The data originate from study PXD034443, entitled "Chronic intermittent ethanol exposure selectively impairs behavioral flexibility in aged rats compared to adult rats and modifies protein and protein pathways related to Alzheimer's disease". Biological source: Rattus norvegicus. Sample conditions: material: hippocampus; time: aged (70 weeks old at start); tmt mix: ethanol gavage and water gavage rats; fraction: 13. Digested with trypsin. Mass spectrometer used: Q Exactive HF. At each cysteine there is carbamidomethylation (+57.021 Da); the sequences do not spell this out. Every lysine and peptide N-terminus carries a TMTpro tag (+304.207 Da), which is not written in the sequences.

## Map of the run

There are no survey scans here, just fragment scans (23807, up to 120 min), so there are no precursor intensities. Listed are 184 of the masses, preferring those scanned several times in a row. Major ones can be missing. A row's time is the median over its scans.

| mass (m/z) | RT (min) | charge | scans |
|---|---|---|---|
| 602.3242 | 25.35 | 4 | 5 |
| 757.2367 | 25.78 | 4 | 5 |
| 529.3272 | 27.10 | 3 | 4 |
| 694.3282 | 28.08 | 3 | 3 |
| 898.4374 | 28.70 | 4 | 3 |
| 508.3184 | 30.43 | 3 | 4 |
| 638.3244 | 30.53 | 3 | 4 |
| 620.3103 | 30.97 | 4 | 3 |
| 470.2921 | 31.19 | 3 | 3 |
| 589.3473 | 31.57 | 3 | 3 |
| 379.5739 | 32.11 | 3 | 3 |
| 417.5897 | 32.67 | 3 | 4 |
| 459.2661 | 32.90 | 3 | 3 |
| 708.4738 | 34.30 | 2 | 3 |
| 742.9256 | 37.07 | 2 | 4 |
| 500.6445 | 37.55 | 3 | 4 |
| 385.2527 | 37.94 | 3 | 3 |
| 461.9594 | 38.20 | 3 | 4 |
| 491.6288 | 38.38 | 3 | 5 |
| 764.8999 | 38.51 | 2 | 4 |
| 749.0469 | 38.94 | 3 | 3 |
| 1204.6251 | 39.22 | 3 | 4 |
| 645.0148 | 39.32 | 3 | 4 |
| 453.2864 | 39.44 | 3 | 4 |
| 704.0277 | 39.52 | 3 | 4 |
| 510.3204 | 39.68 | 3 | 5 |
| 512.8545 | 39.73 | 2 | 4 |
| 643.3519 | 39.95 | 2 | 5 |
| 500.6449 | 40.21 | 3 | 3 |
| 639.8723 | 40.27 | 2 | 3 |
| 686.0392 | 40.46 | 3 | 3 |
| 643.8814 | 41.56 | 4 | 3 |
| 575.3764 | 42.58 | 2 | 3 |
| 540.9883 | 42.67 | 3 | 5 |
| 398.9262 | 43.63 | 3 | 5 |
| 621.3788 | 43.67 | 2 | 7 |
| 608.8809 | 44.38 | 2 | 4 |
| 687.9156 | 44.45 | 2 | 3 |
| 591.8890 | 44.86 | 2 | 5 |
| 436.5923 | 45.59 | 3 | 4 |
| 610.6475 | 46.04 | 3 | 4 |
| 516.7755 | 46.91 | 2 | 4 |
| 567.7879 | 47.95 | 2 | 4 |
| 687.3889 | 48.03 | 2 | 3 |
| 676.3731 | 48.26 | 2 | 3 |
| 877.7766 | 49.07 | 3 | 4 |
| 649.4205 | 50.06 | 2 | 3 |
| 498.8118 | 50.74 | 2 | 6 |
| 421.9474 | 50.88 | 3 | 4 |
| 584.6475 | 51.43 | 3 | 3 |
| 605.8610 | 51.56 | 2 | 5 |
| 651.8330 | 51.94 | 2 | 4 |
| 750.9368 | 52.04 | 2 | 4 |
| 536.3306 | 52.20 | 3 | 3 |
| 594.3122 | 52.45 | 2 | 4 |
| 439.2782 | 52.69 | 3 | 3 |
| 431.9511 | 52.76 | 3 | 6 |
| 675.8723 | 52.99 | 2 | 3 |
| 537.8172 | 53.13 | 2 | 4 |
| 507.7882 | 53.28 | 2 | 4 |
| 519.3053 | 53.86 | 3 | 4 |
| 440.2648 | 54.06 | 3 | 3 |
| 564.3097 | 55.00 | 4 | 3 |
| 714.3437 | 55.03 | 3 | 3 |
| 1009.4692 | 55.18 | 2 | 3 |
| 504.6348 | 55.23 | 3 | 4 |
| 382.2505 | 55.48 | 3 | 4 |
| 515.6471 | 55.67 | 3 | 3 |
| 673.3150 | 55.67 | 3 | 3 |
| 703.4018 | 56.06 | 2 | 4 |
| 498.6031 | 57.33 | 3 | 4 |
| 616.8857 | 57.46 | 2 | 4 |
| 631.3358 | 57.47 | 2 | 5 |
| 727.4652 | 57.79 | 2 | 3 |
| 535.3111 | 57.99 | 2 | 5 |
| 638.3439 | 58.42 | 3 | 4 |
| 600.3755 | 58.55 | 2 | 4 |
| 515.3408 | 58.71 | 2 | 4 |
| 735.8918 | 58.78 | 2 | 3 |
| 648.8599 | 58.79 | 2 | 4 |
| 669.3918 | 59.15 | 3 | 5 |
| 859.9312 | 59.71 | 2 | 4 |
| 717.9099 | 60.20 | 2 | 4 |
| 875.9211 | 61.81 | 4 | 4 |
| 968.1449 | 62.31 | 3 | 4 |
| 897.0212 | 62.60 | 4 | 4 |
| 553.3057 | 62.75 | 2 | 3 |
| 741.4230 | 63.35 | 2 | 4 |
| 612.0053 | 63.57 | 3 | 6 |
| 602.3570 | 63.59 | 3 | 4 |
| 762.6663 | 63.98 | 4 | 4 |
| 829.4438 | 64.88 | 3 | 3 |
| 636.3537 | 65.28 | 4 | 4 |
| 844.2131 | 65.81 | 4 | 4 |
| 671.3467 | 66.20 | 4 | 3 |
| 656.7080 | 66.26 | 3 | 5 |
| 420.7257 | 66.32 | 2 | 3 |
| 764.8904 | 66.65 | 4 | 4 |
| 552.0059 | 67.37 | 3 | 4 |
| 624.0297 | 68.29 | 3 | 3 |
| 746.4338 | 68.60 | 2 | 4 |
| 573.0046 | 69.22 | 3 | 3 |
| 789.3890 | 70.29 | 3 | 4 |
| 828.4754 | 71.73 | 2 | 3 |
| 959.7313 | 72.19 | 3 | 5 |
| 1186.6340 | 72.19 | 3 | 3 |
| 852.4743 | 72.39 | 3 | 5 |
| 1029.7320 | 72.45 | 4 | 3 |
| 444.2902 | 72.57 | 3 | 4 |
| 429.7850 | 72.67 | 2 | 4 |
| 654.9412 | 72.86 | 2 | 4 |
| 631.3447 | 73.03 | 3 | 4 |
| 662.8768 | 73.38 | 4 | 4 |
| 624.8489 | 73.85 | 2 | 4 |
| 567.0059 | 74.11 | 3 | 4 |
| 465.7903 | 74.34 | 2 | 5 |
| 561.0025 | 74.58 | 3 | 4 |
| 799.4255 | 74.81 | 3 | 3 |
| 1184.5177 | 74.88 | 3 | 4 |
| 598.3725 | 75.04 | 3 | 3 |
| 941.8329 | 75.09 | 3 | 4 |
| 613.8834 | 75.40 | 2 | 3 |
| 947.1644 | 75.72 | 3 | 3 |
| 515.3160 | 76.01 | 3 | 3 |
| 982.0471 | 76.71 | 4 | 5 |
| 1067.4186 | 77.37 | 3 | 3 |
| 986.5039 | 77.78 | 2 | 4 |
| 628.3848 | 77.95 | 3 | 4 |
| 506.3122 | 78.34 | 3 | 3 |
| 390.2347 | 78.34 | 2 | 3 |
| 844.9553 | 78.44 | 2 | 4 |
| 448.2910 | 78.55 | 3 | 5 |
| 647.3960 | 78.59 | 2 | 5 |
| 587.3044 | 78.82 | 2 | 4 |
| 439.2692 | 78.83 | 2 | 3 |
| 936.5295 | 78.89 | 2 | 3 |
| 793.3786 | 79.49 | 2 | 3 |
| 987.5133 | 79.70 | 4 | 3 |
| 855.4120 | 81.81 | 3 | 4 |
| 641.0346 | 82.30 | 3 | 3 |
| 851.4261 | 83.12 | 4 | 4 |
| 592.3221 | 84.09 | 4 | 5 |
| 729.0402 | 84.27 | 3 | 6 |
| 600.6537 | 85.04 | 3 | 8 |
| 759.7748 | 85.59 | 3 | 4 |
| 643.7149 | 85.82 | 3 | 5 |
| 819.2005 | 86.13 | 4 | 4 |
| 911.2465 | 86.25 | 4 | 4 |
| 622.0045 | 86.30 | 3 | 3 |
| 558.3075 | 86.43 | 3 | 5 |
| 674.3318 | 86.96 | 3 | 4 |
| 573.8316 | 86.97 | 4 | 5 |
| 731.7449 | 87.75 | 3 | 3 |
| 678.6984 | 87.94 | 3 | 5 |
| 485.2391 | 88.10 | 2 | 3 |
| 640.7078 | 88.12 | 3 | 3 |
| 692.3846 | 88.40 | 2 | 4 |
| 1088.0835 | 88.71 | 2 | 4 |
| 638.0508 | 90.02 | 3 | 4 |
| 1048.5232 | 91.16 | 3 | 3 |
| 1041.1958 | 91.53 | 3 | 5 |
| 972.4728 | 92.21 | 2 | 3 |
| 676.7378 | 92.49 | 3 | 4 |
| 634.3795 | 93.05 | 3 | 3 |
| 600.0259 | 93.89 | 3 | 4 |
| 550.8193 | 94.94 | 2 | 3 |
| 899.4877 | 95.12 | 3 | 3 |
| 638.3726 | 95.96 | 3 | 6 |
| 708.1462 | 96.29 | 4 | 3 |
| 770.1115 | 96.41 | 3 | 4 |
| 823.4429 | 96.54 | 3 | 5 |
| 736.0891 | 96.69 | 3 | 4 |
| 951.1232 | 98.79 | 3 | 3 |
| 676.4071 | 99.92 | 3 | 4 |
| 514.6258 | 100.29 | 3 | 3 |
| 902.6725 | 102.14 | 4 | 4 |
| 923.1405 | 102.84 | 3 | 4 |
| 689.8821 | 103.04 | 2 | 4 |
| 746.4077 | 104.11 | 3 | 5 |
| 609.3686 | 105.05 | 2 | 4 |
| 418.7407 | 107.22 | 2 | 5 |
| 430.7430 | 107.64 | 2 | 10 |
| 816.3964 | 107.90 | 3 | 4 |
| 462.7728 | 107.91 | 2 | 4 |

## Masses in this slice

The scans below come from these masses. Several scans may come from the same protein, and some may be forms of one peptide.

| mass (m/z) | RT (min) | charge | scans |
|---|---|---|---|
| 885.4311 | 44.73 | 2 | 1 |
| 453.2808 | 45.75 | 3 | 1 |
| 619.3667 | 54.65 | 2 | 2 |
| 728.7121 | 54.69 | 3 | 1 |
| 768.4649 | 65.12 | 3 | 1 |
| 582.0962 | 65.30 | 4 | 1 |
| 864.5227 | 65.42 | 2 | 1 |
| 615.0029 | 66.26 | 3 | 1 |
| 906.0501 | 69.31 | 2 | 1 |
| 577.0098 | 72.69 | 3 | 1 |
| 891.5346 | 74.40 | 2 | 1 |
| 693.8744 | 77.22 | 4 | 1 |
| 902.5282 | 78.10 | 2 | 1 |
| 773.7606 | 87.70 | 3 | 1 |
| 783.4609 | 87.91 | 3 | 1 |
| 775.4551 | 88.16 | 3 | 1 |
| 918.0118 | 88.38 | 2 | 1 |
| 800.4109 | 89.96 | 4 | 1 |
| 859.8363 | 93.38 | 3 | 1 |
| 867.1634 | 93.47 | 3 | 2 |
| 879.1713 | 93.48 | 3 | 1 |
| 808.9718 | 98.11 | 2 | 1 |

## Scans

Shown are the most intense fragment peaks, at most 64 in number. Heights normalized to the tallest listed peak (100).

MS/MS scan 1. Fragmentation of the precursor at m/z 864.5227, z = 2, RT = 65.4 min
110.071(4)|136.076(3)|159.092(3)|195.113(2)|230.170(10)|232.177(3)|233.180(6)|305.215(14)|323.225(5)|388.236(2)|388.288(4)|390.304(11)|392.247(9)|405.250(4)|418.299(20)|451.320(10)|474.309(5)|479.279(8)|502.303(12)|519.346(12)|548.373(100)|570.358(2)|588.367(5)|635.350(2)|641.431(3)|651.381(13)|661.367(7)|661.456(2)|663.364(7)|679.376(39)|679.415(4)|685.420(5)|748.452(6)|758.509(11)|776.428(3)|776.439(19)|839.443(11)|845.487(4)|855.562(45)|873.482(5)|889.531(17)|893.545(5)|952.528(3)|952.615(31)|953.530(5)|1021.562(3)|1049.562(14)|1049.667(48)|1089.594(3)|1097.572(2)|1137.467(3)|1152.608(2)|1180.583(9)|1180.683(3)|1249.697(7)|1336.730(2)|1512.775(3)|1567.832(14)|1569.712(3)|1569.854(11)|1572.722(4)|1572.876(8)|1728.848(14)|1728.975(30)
Fragment ions: [(451.320, "y1"), (548.373, "y2"), (661.456, "y3"), (758.509, "y4"), (855.562, "y5"), (952.615, "y6"), (1049.667, "y7"), (418.299, "b1"), (519.346, "b2"), (679.376, "b3"), (776.428, "b4"), (873.482, "b5"), (661.367, "b3-H2O"), (952.528, "b6-H2O"), (390.304, "a1"), (651.381, "a3"), (845.487, "a5"), (195.113, "int PP"), (405.250, "int PPPI"), (502.303, "int PPPPI"), (305.215, "whole tag")]
Candidates, best first: {"ITCPPPPIPK": 0.99}

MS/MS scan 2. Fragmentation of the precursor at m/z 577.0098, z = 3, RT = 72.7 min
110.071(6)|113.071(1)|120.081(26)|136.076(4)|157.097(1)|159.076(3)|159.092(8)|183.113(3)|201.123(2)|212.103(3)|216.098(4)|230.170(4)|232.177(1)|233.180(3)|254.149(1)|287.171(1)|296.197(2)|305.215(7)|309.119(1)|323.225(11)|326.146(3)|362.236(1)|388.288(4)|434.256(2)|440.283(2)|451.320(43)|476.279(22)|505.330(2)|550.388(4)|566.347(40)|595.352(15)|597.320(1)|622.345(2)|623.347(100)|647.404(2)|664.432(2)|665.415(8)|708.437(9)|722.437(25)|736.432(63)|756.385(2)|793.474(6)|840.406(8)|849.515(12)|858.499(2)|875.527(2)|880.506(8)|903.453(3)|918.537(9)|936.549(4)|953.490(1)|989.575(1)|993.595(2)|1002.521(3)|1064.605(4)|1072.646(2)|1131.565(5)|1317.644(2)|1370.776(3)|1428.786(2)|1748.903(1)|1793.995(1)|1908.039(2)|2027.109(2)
Fragment ions: [(451.320, "y1"), (566.347, "y2"), (665.415, "y3"), (722.437, "y4"), (793.474, "y5"), (880.506, "y6"), (993.595, "y7"), (362.236, "b1"), (476.279, "b2"), (623.347, "b3"), (736.432, "b4"), (849.515, "b5"), (936.549, "b6"), (1064.605, "b8"), (647.404, "y3-H2O"), (918.537, "b6-H2O"), (989.575, "b7-H2O"), (595.352, "a3"), (708.437, "a4"), (157.097, "int GV"), (159.076, "int SA"), (183.113, "int LS-H2O"), (201.123, "int LS"), (216.098, "int SAG"), (120.081, "immonium F"), (305.215, "whole tag")]
Candidates, best first: {"GNFILSAGVDK": 0.99}

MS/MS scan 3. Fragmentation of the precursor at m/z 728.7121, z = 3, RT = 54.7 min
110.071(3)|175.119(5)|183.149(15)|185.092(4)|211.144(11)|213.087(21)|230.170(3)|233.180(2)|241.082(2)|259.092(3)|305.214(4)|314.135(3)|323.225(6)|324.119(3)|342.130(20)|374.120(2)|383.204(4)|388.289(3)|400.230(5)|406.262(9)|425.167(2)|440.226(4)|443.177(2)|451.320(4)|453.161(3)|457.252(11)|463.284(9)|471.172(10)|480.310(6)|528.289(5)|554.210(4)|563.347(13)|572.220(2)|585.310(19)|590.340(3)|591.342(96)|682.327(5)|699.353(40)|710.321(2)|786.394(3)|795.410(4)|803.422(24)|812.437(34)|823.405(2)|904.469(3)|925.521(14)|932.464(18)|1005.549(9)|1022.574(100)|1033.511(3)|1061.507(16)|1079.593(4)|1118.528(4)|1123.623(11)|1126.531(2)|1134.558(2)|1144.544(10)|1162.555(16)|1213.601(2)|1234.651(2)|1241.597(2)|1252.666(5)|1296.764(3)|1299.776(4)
Fragment ions: [(175.119, "y1"), (400.230, "y4"), (457.252, "y5"), (528.289, "y6"), (585.310, "y7"), (699.353, "y8"), (812.437, "y9"), (925.521, "y10"), (1022.574, "y11"), (1123.623, "y12"), (1252.666, "y13"), (406.262, "b1"), (463.284, "b2"), (591.342, "b3"), (803.422, "b5"), (932.464, "b6"), (1061.507, "b7"), (1162.555, "b8"), (383.204, "y4-NH3"), (440.226, "y5-NH3"), (682.327, "y8-NH3"), (795.410, "y9-NH3"), (1005.549, "y11-NH3"), (1234.651, "y13-H2O"), (786.394, "b5-NH3"), (1144.544, "b8-H2O"), (1241.597, "b9-H2O"), (563.347, "a3"), (904.469, "a6"), (1033.511, "a7"), (1134.558, "a8"), (183.149, "int PL-CO"), (185.092, "int PD-CO"), (211.144, "int PL"), (213.087, "int PD"), (241.082, "int EE-H2O"), (259.092, "int EE"), (324.119, "int PDE-H2O"), (342.130, "int PDE"), (374.120, "int DEE"), (471.172, "int PDEE"), (572.220, "int PDEET"), (305.214, "whole tag")]
Candidates, best first: {"TGQPDEETPLLNGAGPGAR": 0.99}

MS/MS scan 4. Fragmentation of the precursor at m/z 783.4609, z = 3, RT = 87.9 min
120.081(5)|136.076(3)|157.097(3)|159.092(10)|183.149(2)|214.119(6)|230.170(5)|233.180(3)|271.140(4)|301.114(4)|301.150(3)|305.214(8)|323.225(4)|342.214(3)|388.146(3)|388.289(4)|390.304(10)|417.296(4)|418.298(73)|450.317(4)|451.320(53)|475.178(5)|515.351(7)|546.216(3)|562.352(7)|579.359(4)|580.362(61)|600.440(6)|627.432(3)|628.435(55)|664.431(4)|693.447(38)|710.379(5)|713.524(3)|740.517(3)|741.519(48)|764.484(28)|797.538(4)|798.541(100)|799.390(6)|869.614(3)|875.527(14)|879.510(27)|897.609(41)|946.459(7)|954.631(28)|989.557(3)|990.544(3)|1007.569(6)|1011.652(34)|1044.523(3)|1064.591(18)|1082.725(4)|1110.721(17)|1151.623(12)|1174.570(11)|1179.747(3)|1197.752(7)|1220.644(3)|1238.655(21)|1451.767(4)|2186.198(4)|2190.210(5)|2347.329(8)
Fragment ions: [(451.320, "y1"), (580.362, "y2"), (693.447, "y3"), (764.484, "y4"), (879.510, "y5"), (1007.569, "y6"), (1064.591, "y7"), (1151.623, "y8"), (1238.655, "y9"), (1451.767, "y12"), (418.298, "b1"), (515.351, "b2"), (628.435, "b3"), (741.519, "b4"), (798.541, "b5"), (897.609, "b6"), (954.631, "b7"), (1011.652, "b8"), (1110.721, "b9"), (1197.752, "b10"), (562.352, "y2-H2O"), (989.557, "y6-H2O"), (990.544, "y6-NH3"), (1220.644, "y9-H2O"), (1179.747, "b10-H2O"), (390.304, "a1"), (600.440, "a3"), (713.524, "a4"), (869.614, "a6"), (1082.725, "a9"), (157.097, "int GV"), (214.119, "int GVG"), (271.140, "int GVGG"), (301.114, "int GQD"), (301.150, "int GGVS"), (388.146, "int SGQD"), (305.214, "whole tag")]
Candidates, best first: {"IPIIGVGGVSSGQDALEK": 0.99}

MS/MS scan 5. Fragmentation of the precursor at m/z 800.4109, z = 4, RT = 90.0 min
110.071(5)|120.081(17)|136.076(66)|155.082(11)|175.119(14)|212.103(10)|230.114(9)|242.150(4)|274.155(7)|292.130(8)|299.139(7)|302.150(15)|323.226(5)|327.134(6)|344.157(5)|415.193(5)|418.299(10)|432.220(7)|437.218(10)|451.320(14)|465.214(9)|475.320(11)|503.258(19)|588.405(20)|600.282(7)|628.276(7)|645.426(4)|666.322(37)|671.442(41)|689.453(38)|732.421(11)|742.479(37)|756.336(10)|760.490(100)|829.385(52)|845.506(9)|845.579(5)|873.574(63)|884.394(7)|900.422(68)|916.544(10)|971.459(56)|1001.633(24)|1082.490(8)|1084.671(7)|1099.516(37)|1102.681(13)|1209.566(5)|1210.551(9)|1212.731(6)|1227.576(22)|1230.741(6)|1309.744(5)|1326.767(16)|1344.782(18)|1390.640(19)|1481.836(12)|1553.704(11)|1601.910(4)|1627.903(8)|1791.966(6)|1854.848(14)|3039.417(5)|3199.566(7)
Fragment ions: [(175.119, "y1"), (432.220, "y3"), (503.258, "y4"), (666.322, "y5"), (829.385, "y6"), (415.193, "y6²⁺"), (900.422, "y7"), (971.459, "y8"), (1099.516, "y9"), (1227.576, "y10"), (1390.640, "y11"), (1553.704, "y12"), (1854.848, "y15"), (418.299, "b1"), (475.320, "b2"), (588.405, "b3"), (689.453, "b4"), (760.490, "b5"), (873.574, "b6"), (1001.633, "b7"), (1102.681, "b8"), (1230.741, "b9"), (1344.782, "b10"), (1082.490, "y9-NH3"), (1209.566, "y10-H2O"), (1210.551, "y10-NH3"), (671.442, "b4-H2O"), (742.479, "b5-H2O"), (1084.671, "b8-H2O"), (1212.731, "b9-H2O"), (1326.767, "b10-H2O"), (1481.836, "b12-NH3"), (1627.903, "b13-H2O"), (1791.966, "b14-NH3"), (845.579, "a6"), (155.082, "int PG"), (212.103, "int NP"), (230.114, "int QT"), (242.150, "int IQ"), (292.130, "int YQ"), (299.139, "int YY-CO"), (302.150, "int PGF"), (327.134, "int YY"), (344.157, "int TQN"), (465.214, "int PGFY"), (628.276, "int PGFYY"), (756.336, "int PGFYYQ"), (120.081, "immonium F"), (136.076, "immonium Y")]
Candidates, best first: {"LGLTAIQTQNPGFYYQQAAYYAQER": 0.99}

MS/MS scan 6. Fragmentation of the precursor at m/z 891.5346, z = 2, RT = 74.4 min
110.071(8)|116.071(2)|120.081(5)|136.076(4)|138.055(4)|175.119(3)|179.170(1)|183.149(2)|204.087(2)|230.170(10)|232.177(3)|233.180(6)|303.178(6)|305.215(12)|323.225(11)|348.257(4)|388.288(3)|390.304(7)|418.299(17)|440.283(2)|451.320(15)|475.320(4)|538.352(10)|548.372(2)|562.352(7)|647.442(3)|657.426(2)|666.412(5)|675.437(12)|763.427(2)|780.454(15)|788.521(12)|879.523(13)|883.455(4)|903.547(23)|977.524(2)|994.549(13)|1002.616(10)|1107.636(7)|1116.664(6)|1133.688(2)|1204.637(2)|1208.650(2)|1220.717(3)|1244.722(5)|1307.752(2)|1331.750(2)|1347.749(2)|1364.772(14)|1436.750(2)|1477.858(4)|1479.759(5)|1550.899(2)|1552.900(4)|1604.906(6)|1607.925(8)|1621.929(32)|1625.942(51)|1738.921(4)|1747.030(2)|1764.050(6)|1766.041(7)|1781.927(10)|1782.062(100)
Fragment ions: [(451.320, "y1"), (538.352, "y2"), (666.412, "y3"), (780.454, "y4"), (879.523, "y5"), (994.549, "y6"), (1107.636, "y7"), (1220.717, "y8"), (1307.752, "y9"), (1364.772, "y10"), (418.299, "b1"), (475.320, "b2"), (562.352, "b3"), (675.437, "b4"), (788.521, "b5"), (903.547, "b6"), (1002.616, "b7"), (1116.664, "b8"), (1244.722, "b9"), (1331.750, "b10"), (763.427, "y4-NH3"), (977.524, "y6-NH3"), (1347.749, "y10-NH3"), (657.426, "b4-H2O"), (390.304, "a1"), (647.442, "a4"), (1782.062, "parent"), (305.215, "whole tag")]
Candidates, best first: {"IGSLIDVNQSK": 0.99}

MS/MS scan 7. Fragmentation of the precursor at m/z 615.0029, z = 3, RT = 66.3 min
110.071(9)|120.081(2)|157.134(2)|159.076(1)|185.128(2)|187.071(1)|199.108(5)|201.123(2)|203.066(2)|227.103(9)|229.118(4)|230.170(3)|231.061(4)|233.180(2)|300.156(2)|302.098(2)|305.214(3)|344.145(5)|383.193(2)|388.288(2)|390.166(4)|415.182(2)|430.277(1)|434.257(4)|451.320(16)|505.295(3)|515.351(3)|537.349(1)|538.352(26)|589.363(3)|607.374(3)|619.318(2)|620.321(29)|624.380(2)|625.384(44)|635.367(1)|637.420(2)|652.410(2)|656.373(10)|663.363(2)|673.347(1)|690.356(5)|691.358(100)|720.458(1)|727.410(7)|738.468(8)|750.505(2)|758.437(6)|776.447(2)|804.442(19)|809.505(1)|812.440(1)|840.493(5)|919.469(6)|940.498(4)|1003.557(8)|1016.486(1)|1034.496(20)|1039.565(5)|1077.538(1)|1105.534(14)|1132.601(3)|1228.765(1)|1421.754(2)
Fragment ions: [(451.320, "y1"), (538.352, "y2"), (625.384, "y3"), (738.468, "y4"), (809.505, "y5"), (1039.565, "y7"), (434.257, "b1"), (505.295, "b2"), (620.321, "b3"), (691.358, "b4"), (804.442, "b5"), (919.469, "b6"), (1034.496, "b7"), (1105.534, "b8"), (607.374, "y3-H2O"), (720.458, "y4-H2O"), (673.347, "b4-H2O"), (1016.486, "b7-H2O"), (663.363, "a4"), (776.447, "a5"), (1077.538, "a8"), (157.134, "int AI-CO"), (159.076, "int AD-CO"), (185.128, "int AI"), (187.071, "int AD"), (201.123, "int LS"), (203.066, "int DD-CO"), (229.118, "int ID"), (231.061, "int DD"), (300.156, "int DAI"), (302.098, "int DDA"), (344.145, "int IDD"), (415.182, "int DAID"), (305.214, "whole tag")]
Candidates, best first: {"EADAIDDALSSK": 0.99}

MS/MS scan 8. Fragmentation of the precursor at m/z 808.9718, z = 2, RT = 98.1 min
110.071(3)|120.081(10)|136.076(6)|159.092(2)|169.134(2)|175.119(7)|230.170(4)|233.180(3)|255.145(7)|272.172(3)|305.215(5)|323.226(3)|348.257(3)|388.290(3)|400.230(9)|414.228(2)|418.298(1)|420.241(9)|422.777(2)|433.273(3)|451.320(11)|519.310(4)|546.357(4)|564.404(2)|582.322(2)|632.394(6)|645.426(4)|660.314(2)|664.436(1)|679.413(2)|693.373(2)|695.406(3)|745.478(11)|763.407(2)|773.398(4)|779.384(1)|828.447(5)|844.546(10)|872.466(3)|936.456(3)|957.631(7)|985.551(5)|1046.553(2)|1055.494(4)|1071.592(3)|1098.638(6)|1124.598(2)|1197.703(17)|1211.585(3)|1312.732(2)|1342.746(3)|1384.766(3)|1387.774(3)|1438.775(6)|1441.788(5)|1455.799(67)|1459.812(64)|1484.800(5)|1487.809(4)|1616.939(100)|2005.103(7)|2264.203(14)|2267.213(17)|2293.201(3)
Fragment ions: [(175.119, "y1"), (272.172, "y2"), (400.230, "y4"), (660.314, "y6"), (773.398, "y7"), (872.466, "y8"), (985.551, "y9"), (1098.638, "y10"), (1197.703, "y11"), (420.241, "b1"), (519.310, "b2"), (632.394, "b3"), (745.478, "b4"), (844.546, "b5"), (957.631, "b6"), (255.145, "y2-NH3"), (1616.939, "parent"), (305.215, "whole tag")]
Candidates, best first: {"DVLLVLMEGAPR": 0.99}

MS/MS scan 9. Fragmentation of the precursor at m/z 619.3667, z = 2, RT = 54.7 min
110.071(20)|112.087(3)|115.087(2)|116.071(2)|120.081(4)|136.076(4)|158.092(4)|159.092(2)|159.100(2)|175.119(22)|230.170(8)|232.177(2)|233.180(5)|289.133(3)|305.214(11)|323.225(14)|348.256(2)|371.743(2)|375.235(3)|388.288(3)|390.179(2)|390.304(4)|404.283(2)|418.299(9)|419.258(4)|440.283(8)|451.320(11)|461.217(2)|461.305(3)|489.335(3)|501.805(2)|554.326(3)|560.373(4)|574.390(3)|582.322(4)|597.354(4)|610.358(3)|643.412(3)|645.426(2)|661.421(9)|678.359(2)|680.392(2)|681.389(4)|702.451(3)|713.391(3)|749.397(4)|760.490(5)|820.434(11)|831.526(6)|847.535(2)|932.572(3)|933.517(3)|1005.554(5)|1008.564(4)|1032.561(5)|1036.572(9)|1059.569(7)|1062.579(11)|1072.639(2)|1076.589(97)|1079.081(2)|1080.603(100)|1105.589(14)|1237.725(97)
Fragment ions: [(175.119, "y1"), (678.359, "y6"), (749.397, "y7"), (820.434, "y8"), (418.299, "b1"), (489.335, "b2"), (560.373, "b3"), (661.421, "b4"), (760.490, "b5"), (831.526, "b6"), (932.572, "b7"), (158.092, "y1-NH3"), (289.133, "y2-NH3"), (390.179, "y3-NH3"), (461.217, "y4-NH3"), (643.412, "b4-H2O"), (390.304, "a1"), (610.358, "parent-H2O²⁺"), (1237.725, "parent"), (112.087, "immonium R-NH3"), (305.214, "whole tag")]
Candidates, best first: {"LAATVATMR": 0.99}

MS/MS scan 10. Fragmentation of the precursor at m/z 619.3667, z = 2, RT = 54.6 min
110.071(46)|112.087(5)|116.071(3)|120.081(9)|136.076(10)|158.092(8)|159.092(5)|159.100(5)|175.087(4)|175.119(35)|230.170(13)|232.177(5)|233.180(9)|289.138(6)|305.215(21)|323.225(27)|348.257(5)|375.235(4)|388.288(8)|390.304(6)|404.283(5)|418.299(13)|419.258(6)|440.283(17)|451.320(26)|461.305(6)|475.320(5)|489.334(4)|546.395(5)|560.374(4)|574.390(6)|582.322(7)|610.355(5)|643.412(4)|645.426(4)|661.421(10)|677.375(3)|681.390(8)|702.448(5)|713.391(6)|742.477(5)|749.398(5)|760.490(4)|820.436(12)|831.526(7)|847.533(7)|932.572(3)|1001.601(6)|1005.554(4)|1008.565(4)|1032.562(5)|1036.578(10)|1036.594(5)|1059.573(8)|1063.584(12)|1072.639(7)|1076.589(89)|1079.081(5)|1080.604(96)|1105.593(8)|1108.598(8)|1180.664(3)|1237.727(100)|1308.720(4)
Same precursor as scan 9 and at about the same time. Shared peaks include that scan's b3, b4, b5, b6, b7, y1, y7 and y8.
Fragment ions: [(175.119, "y1"), (749.398, "y7"), (820.436, "y8"), (418.299, "b1"), (489.334, "b2"), (560.374, "b3"), (661.421, "b4"), (760.490, "b5"), (831.526, "b6"), (932.572, "b7"), (158.092, "y1-NH3"), (643.412, "b4-H2O"), (742.477, "b5-H2O"), (390.304, "a1"), (610.355, "parent-H2O²⁺"), (1237.727, "parent"), (112.087, "immonium R-NH3"), (305.215, "whole tag")]
Candidates, best first: {"LAATVATMR": 0.99}

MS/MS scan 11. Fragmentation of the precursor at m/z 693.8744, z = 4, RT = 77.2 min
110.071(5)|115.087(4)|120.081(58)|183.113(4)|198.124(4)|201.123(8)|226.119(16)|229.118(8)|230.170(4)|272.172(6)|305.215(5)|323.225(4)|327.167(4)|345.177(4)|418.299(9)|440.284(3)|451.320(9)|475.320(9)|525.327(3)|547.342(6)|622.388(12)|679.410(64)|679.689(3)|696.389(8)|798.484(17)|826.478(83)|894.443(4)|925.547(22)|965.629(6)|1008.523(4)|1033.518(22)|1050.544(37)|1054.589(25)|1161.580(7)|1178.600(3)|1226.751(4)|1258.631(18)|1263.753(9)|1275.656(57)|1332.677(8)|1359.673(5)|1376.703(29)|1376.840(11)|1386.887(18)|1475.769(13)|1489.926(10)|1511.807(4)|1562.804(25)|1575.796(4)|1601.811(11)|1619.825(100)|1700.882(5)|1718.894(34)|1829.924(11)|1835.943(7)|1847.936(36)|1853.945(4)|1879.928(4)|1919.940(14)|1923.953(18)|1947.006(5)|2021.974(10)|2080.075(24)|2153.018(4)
Fragment ions: [(272.172, "y2"), (525.327, "y4"), (696.389, "y6"), (1050.544, "y9"), (1178.600, "y10"), (1275.656, "y11"), (1376.703, "y12"), (1475.769, "y13"), (1562.804, "y14"), (1619.825, "y15"), (1718.894, "y16"), (1847.936, "y17"), (1947.006, "y18"), (418.299, "b1"), (475.320, "b2"), (622.388, "b3"), (679.410, "b4"), (826.478, "b5"), (925.547, "b6"), (1054.589, "b7"), (1033.518, "y9-NH3"), (1161.580, "y10-NH3"), (1258.631, "y11-NH3"), (1359.673, "y12-NH3"), (1601.811, "y15-H2O"), (1700.882, "y16-H2O"), (1829.924, "y17-H2O"), (798.484, "a5"), (183.113, "int VT-H2O"), (198.124, "int PQ-CO"), (201.123, "int VT"), (226.119, "int PQ"), (229.118, "int VE"), (327.167, "int TPQ"), (345.177, "int GSVT"), (120.081, "immonium F"), (305.215, "whole tag")]
Candidates, best first: {"LGFGFVEVGSVTPQPQEGNPRPR": 0.99}

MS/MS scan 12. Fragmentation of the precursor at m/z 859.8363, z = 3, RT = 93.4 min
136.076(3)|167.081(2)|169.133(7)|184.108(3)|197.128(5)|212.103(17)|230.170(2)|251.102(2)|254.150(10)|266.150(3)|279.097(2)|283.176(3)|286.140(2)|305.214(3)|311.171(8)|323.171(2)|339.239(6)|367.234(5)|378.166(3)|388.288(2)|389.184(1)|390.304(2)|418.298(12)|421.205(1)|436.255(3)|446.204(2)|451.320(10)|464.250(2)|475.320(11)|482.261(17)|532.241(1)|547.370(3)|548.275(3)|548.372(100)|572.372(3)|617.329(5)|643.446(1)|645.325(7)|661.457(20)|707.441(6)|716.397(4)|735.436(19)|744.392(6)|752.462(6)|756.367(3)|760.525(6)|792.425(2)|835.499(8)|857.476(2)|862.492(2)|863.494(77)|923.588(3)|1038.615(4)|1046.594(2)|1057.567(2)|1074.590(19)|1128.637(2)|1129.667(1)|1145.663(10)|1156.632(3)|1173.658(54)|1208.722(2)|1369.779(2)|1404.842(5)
Fragment ions: [(451.320, "y1"), (548.372, "y2"), (661.457, "y3"), (760.525, "y4"), (923.588, "y5"), (1038.615, "y6"), (1208.722, "y8"), (1404.842, "y10"), (752.462, "y11²⁺"), (418.298, "b1"), (475.320, "b2"), (572.372, "b3"), (735.436, "b4"), (863.494, "b5"), (1074.590, "b7"), (1173.658, "b8"), (1369.779, "b10"), (643.446, "y3-H2O"), (1057.567, "b7-NH3"), (1156.632, "b8-NH3"), (390.304, "a1"), (707.441, "a4"), (835.499, "a5"), (1046.594, "a7"), (1145.663, "a8"), (169.133, "int VP-CO"), (184.108, "int PN-CO"), (197.128, "int VP"), (212.103, "int PN"), (251.102, "int DY-CO"), (254.150, "int PVG"), (279.097, "int DY"), (286.140, "int GID"), (311.171, "int PNV"), (367.234, "int PVGI"), (378.166, "int DYV"), (389.184, "int PYQ"), (446.204, "int GPYQ"), (482.261, "int PVGID"), (645.325, "int PVGIDY"), (136.076, "immonium Y"), (305.214, "whole tag")]
Candidates, best first: {"IGPYQPNVPVGIDYVIPK": 0.99}

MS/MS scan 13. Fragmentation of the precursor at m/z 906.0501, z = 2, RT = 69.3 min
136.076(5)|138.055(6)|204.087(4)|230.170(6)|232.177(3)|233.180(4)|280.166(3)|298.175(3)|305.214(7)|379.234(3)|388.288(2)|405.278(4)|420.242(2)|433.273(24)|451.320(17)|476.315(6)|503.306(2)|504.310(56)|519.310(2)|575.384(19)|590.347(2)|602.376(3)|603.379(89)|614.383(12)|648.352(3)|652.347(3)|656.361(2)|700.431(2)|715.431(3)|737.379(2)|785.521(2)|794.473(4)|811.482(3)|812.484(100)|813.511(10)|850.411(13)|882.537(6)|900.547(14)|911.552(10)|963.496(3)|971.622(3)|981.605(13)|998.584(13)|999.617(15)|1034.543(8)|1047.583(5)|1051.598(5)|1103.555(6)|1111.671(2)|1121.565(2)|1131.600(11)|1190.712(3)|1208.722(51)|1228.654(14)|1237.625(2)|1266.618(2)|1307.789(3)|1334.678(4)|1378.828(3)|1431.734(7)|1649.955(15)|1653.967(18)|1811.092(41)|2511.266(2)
Fragment ions: [(451.320, "y1"), (614.383, "y2"), (715.431, "y3"), (812.484, "y4"), (911.552, "y5"), (998.584, "y6"), (1111.671, "y7"), (1208.722, "y8"), (1307.789, "y9"), (1378.828, "y10"), (433.273, "b1"), (504.310, "b2"), (603.379, "b3"), (700.431, "b4"), (813.511, "b5"), (900.547, "b6"), (999.617, "b7"), (794.473, "y4-H2O"), (1190.712, "y8-H2O"), (882.537, "b6-H2O"), (981.605, "b7-H2O"), (405.278, "a1"), (476.315, "a2"), (575.384, "a3"), (785.521, "a5"), (971.622, "a7"), (1811.092, "parent"), (280.166, "int PIS-H2O"), (298.175, "int PIS"), (136.076, "immonium Y"), (305.214, "whole tag")]
Candidates, best first: {"QAVPISVPTYK": 0.99}

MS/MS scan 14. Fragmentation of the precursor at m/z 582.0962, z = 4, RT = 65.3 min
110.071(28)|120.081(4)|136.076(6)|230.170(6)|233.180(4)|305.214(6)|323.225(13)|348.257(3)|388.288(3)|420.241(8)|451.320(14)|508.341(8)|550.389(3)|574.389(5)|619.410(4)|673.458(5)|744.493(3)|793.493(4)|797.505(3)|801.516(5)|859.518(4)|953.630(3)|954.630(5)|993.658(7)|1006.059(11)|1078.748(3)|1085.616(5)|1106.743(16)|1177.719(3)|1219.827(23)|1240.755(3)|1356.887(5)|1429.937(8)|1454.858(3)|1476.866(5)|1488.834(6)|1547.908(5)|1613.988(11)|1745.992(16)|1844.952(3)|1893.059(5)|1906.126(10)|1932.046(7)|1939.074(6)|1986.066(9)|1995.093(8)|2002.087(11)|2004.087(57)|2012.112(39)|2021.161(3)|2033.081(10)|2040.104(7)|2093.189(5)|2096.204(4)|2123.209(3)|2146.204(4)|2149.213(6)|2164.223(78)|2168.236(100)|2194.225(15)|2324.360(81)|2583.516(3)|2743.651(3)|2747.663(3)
Fragment ions: [(451.320, "y1"), (550.389, "y2"), (1085.616, "y7"), (1906.126, "y11"), (420.241, "b1"), (1240.755, "b5"), (1488.834, "b7"), (120.081, "immonium F"), (305.214, "whole tag")]
Candidates, best first: {"DLFQKPEVSTVK and a sodium ion in place of a proton (+21.982 Da), position not fixed by the fragments": 0.40, "other": 0.60}

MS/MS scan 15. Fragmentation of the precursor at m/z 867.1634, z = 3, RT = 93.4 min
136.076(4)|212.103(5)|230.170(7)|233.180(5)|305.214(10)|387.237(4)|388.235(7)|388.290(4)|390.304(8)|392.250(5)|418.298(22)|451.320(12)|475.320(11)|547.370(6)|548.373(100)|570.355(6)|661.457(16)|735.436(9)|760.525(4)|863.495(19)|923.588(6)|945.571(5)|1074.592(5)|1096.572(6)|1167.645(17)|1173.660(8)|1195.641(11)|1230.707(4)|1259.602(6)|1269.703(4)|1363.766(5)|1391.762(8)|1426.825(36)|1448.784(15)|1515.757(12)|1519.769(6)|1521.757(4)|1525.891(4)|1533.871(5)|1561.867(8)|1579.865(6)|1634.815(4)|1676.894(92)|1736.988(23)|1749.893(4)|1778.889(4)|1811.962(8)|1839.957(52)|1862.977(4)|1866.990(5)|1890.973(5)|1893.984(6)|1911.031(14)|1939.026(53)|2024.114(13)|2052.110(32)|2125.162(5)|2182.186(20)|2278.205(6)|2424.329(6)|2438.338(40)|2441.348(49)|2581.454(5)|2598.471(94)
Fragment ions: -
Candidates, best first: no reliable match

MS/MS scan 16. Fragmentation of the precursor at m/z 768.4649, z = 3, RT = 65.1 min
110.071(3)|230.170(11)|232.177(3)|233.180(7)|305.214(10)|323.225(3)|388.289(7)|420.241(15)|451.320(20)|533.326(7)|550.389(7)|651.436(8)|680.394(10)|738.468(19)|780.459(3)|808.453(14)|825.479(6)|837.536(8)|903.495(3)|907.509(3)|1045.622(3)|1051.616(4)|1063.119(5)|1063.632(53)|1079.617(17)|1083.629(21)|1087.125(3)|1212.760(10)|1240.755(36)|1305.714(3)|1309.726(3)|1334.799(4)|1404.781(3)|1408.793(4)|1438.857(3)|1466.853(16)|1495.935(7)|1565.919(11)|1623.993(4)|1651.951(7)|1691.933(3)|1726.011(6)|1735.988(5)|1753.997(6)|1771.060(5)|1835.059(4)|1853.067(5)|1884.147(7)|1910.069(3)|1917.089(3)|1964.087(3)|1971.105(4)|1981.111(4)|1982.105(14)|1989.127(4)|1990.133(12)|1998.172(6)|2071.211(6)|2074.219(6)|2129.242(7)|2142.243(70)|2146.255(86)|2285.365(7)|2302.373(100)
Fragment ions: [(451.320, "y1"), (550.389, "y2"), (651.436, "y3"), (738.468, "y4"), (837.536, "y5"), (1063.632, "y7"), (1495.935, "y8"), (1623.993, "y9"), (1771.060, "y10"), (1884.147, "y11"), (420.241, "b1"), (533.326, "b2"), (680.394, "b3"), (808.453, "b4"), (1240.755, "b5"), (1466.853, "b7"), (1565.919, "b8"), (1753.997, "b10"), (1853.067, "b11"), (1045.622, "y7-H2O"), (1735.988, "b10-H2O"), (1835.059, "b11-H2O"), (780.459, "a4"), (1212.760, "a5"), (1438.857, "a7"), (1726.011, "a10"), (305.214, "whole tag")]
Candidates, best first: {"DLFQKPEVSTVK": 0.99}

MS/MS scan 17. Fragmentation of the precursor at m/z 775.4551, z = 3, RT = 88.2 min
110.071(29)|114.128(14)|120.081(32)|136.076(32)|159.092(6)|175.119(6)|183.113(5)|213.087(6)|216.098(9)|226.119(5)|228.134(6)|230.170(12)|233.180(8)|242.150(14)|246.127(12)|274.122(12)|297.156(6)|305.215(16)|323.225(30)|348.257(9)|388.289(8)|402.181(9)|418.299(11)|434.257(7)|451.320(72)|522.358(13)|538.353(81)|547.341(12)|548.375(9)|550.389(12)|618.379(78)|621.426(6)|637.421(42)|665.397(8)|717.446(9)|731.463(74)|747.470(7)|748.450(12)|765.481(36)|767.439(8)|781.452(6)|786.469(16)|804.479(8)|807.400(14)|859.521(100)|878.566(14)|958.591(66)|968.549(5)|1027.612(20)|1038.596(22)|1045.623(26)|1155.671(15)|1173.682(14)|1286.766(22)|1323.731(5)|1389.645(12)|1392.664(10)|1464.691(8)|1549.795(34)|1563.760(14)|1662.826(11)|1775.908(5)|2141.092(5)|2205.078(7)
Fragment ions: [(451.320, "y1"), (538.353, "y2"), (637.421, "y3"), (765.481, "y4"), (878.566, "y5"), (1038.596, "y6"), (434.257, "b1"), (547.341, "b2"), (618.379, "b3"), (731.463, "b4"), (859.521, "b5"), (958.591, "b6"), (1045.623, "b7"), (1173.682, "b8"), (1286.766, "b9"), (747.470, "y4-H2O"), (748.450, "y4-NH3"), (1027.612, "b7-H2O"), (1155.671, "b8-H2O"), (216.098, "int SQ"), (228.134, "int QV"), (242.150, "int LQ"), (246.127, "int IC-CO"), (274.122, "int IC"), (402.181, "int QIC"), (305.215, "whole tag")]
Candidates, best first: {"ELALQVSQICIQVSK": 0.99}

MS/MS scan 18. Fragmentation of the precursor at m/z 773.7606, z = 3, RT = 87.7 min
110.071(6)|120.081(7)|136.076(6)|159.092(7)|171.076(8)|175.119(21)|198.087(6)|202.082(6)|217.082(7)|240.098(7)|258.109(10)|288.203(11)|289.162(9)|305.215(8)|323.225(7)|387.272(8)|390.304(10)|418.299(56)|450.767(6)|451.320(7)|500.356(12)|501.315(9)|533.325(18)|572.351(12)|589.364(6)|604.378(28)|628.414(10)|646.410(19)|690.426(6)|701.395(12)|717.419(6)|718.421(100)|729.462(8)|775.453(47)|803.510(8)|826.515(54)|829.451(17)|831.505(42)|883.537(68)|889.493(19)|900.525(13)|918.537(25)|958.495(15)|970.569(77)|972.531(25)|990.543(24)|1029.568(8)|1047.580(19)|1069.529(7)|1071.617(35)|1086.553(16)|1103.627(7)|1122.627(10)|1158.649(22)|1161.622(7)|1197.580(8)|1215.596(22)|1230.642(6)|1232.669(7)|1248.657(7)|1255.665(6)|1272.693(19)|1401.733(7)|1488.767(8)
Fragment ions: [(175.119, "y1"), (288.203, "y2"), (387.272, "y3"), (500.356, "y4"), (628.414, "y5"), (729.462, "y6"), (826.515, "y7"), (883.537, "y8"), (970.569, "y9"), (1071.617, "y10"), (1158.649, "y11"), (1272.693, "y12"), (1401.733, "y13"), (1488.767, "y14"), (418.299, "b1"), (604.378, "b2"), (718.421, "b3"), (831.505, "b4"), (918.537, "b5"), (1047.580, "b6"), (1161.622, "b7"), (1248.657, "b8"), (1255.665, "y12-NH3"), (701.395, "b3-NH3"), (900.525, "b5-H2O"), (1029.568, "b6-H2O"), (1230.642, "b8-H2O"), (390.304, "a1"), (690.426, "a3"), (803.510, "a4"), (202.082, "int NS"), (217.082, "int SE"), (159.092, "immonium W"), (305.215, "whole tag")]
Candidates, best first: {"IWNLSENSTSGPTQLVLR": 0.99}

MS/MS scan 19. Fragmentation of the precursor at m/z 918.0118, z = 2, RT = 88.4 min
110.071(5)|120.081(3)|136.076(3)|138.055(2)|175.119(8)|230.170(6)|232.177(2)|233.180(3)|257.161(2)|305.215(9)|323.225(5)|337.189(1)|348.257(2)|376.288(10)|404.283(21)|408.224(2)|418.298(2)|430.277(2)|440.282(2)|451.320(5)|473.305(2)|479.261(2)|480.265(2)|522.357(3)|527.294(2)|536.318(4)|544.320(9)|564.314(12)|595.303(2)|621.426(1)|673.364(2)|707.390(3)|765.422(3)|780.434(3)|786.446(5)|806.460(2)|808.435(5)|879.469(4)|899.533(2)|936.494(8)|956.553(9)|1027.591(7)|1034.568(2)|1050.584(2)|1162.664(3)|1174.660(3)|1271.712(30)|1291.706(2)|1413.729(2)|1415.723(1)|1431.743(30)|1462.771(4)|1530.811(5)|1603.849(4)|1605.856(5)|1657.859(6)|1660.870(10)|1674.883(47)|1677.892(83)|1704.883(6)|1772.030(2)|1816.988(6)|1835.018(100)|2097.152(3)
Fragment ions: [(175.119, "y1"), (430.277, "y4"), (544.320, "y5"), (673.364, "y6"), (786.446, "y7"), (899.533, "y8"), (956.553, "y9"), (1027.591, "y10"), (1174.660, "y11"), (1271.712, "y12"), (1431.743, "y13"), (404.283, "b1"), (564.314, "b2"), (808.435, "b4"), (879.469, "b5"), (936.494, "b6"), (1162.664, "b8"), (1291.706, "b9"), (1462.771, "b11"), (257.161, "y2-NH3"), (527.294, "y5-NH3"), (1413.729, "y13-H2O"), (376.288, "a1"), (536.318, "a2"), (1835.018, "parent"), (120.081, "immonium F"), (305.215, "whole tag")]
Candidates, best first: {"VCPFAGILENGVVR": 0.99}

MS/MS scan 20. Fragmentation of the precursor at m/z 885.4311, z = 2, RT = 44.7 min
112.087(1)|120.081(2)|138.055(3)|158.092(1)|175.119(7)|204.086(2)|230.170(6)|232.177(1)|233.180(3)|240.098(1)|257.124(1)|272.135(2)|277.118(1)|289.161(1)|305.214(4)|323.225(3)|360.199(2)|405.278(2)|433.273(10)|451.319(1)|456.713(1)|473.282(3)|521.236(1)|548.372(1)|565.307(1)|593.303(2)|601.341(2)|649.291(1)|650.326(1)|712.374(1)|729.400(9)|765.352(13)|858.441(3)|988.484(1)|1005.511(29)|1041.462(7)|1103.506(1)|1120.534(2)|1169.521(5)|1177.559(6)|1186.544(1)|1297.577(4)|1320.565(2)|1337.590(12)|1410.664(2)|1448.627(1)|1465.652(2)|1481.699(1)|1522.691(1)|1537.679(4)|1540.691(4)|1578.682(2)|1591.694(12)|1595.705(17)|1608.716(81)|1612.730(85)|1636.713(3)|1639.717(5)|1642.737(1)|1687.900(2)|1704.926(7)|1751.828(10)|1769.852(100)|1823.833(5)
Fragment ions: [(175.119, "y1"), (289.161, "y2"), (360.199, "y3"), (473.282, "y4"), (601.341, "y5"), (729.400, "y6"), (858.441, "y7"), (1005.511, "y8"), (1120.534, "y9"), (1177.559, "y10"), (1337.590, "y11"), (433.273, "b1"), (593.303, "b2"), (650.326, "b3"), (765.352, "b4"), (1041.462, "b6"), (1169.521, "b7"), (1297.577, "b8"), (1410.664, "b9"), (1481.699, "b10"), (158.092, "y1-NH3"), (272.135, "y2-NH3"), (712.374, "y6-NH3"), (988.484, "y8-NH3"), (1103.506, "y9-NH3"), (1320.565, "y11-NH3"), (405.278, "a1"), (565.307, "a2"), (1769.852, "parent"), (112.087, "immonium R-NH3"), (120.081, "immonium F"), (305.214, "whole tag")]
Candidates, best first: {"QCGDFEQQLANR": 0.99}

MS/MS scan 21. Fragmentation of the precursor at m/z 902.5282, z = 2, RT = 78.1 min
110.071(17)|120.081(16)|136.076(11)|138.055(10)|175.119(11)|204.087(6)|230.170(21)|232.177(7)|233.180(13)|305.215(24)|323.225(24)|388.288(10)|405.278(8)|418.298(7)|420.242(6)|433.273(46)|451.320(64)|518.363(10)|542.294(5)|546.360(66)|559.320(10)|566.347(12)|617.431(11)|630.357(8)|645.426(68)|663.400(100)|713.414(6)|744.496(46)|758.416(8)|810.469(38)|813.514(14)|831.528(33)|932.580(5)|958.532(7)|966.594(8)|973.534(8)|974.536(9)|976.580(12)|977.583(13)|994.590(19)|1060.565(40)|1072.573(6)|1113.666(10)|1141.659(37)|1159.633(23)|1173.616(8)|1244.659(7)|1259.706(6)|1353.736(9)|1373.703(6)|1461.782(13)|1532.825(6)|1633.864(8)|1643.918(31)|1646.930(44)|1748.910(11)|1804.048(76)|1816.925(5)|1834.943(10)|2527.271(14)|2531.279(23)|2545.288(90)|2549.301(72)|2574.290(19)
Fragment ions: [(451.320, "y1"), (566.347, "y2"), (663.400, "y3"), (810.469, "y4"), (973.534, "y5"), (1060.565, "y6"), (1159.633, "y7"), (433.273, "b1"), (546.360, "b2"), (645.426, "b3"), (744.496, "b4"), (831.528, "b5"), (994.590, "b6"), (1141.659, "b7"), (1353.736, "b9"), (813.514, "b5-H2O"), (976.580, "b6-H2O"), (405.278, "a1"), (518.363, "a2"), (617.431, "a3"), (966.594, "a6"), (1113.666, "a7"), (1804.048, "parent"), (120.081, "immonium F"), (136.076, "immonium Y"), (305.215, "whole tag"), (974.536, "y5 iso1"), (977.583, "b6-H2O iso1")]
Candidates, best first: {"QLVVSYFPDK": 0.99}

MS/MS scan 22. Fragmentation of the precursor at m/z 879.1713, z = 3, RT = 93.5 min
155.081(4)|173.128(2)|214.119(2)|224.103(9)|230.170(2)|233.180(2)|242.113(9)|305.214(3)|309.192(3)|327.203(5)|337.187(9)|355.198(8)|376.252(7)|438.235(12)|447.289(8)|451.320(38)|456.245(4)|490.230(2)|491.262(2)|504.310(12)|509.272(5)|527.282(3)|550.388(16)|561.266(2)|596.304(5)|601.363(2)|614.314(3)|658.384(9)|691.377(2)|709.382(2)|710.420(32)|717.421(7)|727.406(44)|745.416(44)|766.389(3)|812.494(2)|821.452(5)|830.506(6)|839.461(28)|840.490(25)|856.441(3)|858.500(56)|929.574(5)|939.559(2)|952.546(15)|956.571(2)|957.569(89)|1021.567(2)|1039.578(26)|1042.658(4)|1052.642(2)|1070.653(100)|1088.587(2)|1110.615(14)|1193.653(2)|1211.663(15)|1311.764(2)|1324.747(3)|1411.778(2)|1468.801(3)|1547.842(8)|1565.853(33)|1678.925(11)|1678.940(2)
Fragment ions: [(451.320, "y1"), (550.388, "y2"), (710.420, "y3"), (839.461, "y4"), (952.546, "y5"), (1039.578, "y6"), (1110.615, "y7"), (1211.663, "y8"), (1324.747, "y9"), (1411.778, "y10"), (1468.801, "y11"), (1565.853, "y12"), (1678.940, "y13"), (376.252, "b1"), (447.289, "b2"), (504.310, "b3"), (601.363, "b4"), (658.384, "b5"), (745.416, "b6"), (858.500, "b7"), (957.569, "b8"), (1070.653, "b9"), (1311.764, "b12"), (821.452, "y4-H2O"), (1021.567, "y6-H2O"), (1193.653, "y8-H2O"), (1547.842, "y12-H2O"), (727.406, "b6-H2O"), (840.490, "b7-H2O"), (939.559, "b8-H2O"), (1052.642, "b9-H2O"), (717.421, "a6"), (830.506, "a7"), (929.574, "a8"), (1042.658, "a9"), (155.081, "int GP"), (224.103, "int PGS-H2O"), (242.113, "int PGS"), (355.198, "int PGSL"), (456.245, "int PGSLT"), (527.282, "int PGSLTA"), (305.214, "whole tag")]
Candidates, best first: {"AAGPGSLVLPGSLTASLECVK": 0.99}

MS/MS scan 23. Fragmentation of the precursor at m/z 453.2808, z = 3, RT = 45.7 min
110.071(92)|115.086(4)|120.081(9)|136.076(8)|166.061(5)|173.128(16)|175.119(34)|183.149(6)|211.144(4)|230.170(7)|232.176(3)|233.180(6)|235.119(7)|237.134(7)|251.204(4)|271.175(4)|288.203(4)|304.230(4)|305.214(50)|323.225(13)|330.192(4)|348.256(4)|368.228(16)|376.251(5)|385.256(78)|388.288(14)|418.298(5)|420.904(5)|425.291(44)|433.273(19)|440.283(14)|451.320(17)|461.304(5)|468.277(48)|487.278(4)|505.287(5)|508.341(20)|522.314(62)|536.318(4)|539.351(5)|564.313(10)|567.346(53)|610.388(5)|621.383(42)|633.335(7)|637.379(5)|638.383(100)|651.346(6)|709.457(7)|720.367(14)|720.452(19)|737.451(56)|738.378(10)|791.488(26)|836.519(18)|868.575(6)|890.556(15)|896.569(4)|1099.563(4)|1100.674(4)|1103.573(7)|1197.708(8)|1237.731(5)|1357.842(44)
Fragment ions: [(175.119, "y1"), (288.203, "y2"), (385.256, "y3"), (522.314, "y4"), (621.383, "y5"), (720.452, "y6"), (791.488, "y7"), (890.556, "y8"), (468.277, "b1"), (567.346, "b2"), (638.383, "b3"), (737.451, "b4"), (836.519, "b5"), (271.175, "y2-NH3"), (368.228, "y3-NH3"), (505.287, "y4-NH3"), (440.283, "a1"), (539.351, "a2"), (610.388, "a3"), (709.457, "a4"), (183.149, "int PL-CO"), (211.144, "int PL"), (235.119, "int HP"), (237.134, "int VH"), (110.071, "immonium H"), (136.076, "immonium Y"), (305.214, "whole tag")]
Candidates, best first: {"YVAVVHPLR": 0.99}

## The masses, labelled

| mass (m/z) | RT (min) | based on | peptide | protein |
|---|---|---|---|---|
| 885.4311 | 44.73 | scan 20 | QCGDFEQQLANR | Cog7 |
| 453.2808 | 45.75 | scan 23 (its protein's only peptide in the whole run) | YVAVVHPLR | Sstr4 (rests on one peptide) |
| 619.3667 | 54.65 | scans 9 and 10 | LAATVATMR | Cog7 |
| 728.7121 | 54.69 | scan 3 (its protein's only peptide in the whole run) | TGQPDEETPLLNGAGPGAR | Clcn7 (rests on one peptide) |
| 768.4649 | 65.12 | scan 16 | DLFQKPEVSTVK | Hspa12a |
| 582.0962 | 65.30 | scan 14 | DLFQKPEVSTVK plus a sodium ion in place of a proton (+21.982 Da), site not determined (only a guess) | Hspa12a, if the peptide is right |
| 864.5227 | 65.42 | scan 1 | ITCPPPPIPK | Apoh |
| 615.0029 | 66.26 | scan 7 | EADAIDDALSSK | Daam1 |
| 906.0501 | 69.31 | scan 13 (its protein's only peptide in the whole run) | QAVPISVPTYK | Snx27 (rests on one peptide) |
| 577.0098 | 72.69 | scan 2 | GNFILSAGVDK | Tbl1xr1 |
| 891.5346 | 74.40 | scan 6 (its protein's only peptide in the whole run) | IGSLIDVNQSK | Magoh (rests on one peptide) |
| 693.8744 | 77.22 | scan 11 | LGFGFVEVGSVTPQPQEGNPRPR | Dhodh |
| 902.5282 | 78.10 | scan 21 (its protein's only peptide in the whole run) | QLVVSYFPDK | Tmem41a (rests on one peptide) |
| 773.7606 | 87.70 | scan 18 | IWNLSENSTSGPTQLVLR | Tbl1xr1 |
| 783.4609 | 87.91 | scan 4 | IPIIGVGGVSSGQDALEK | Dhodh |
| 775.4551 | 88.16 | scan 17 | ELALQVSQICIQVSK | Ddx6 |
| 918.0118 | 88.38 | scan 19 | VCPFAGILENGVVR | Apoh |
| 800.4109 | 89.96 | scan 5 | LGLTAIQTQNPGFYYQQAAYYAQER | Trappc11 |
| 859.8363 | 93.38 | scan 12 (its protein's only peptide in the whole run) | IGPYQPNVPVGIDYVIPK | Matr3 (rests on one peptide) |
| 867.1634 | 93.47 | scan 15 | no label | - |
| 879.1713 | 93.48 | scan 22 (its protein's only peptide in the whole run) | AAGPGSLVLPGSLTASLECVK | Amer2 (rests on one peptide) |
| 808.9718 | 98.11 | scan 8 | DVLLVLMEGAPR | Slc30a3 |

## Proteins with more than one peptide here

- Scans 1 and 19: 2 peptides of Beta-2-glycoprotein 1 (Apoh, P26644). These scans cover residues 35-48 and 92-101 of its 297 residues.
- Scans 2 and 18: 2 peptides of F-box-like/WD repeat-containing protein TBL1XR1 (Tbl1xr1, A6IHE1). These scans cover residues 195-212 and 278-288 of its 514 residues.
- Scans 4 and 11: 2 peptides of Dihydroorotate dehydrogenase (quinone), mitochondrial (Dhodh, Q63707). These scans cover residues 110-132 and 327-344 of its 395 residues.
- Scans 9, 10 and 20: 2 peptides of Conserved oligomeric Golgi complex subunit 7 (Cog7, Q3T1G7). These scans cover residues 481-492 and 758-766 of its 770 residues.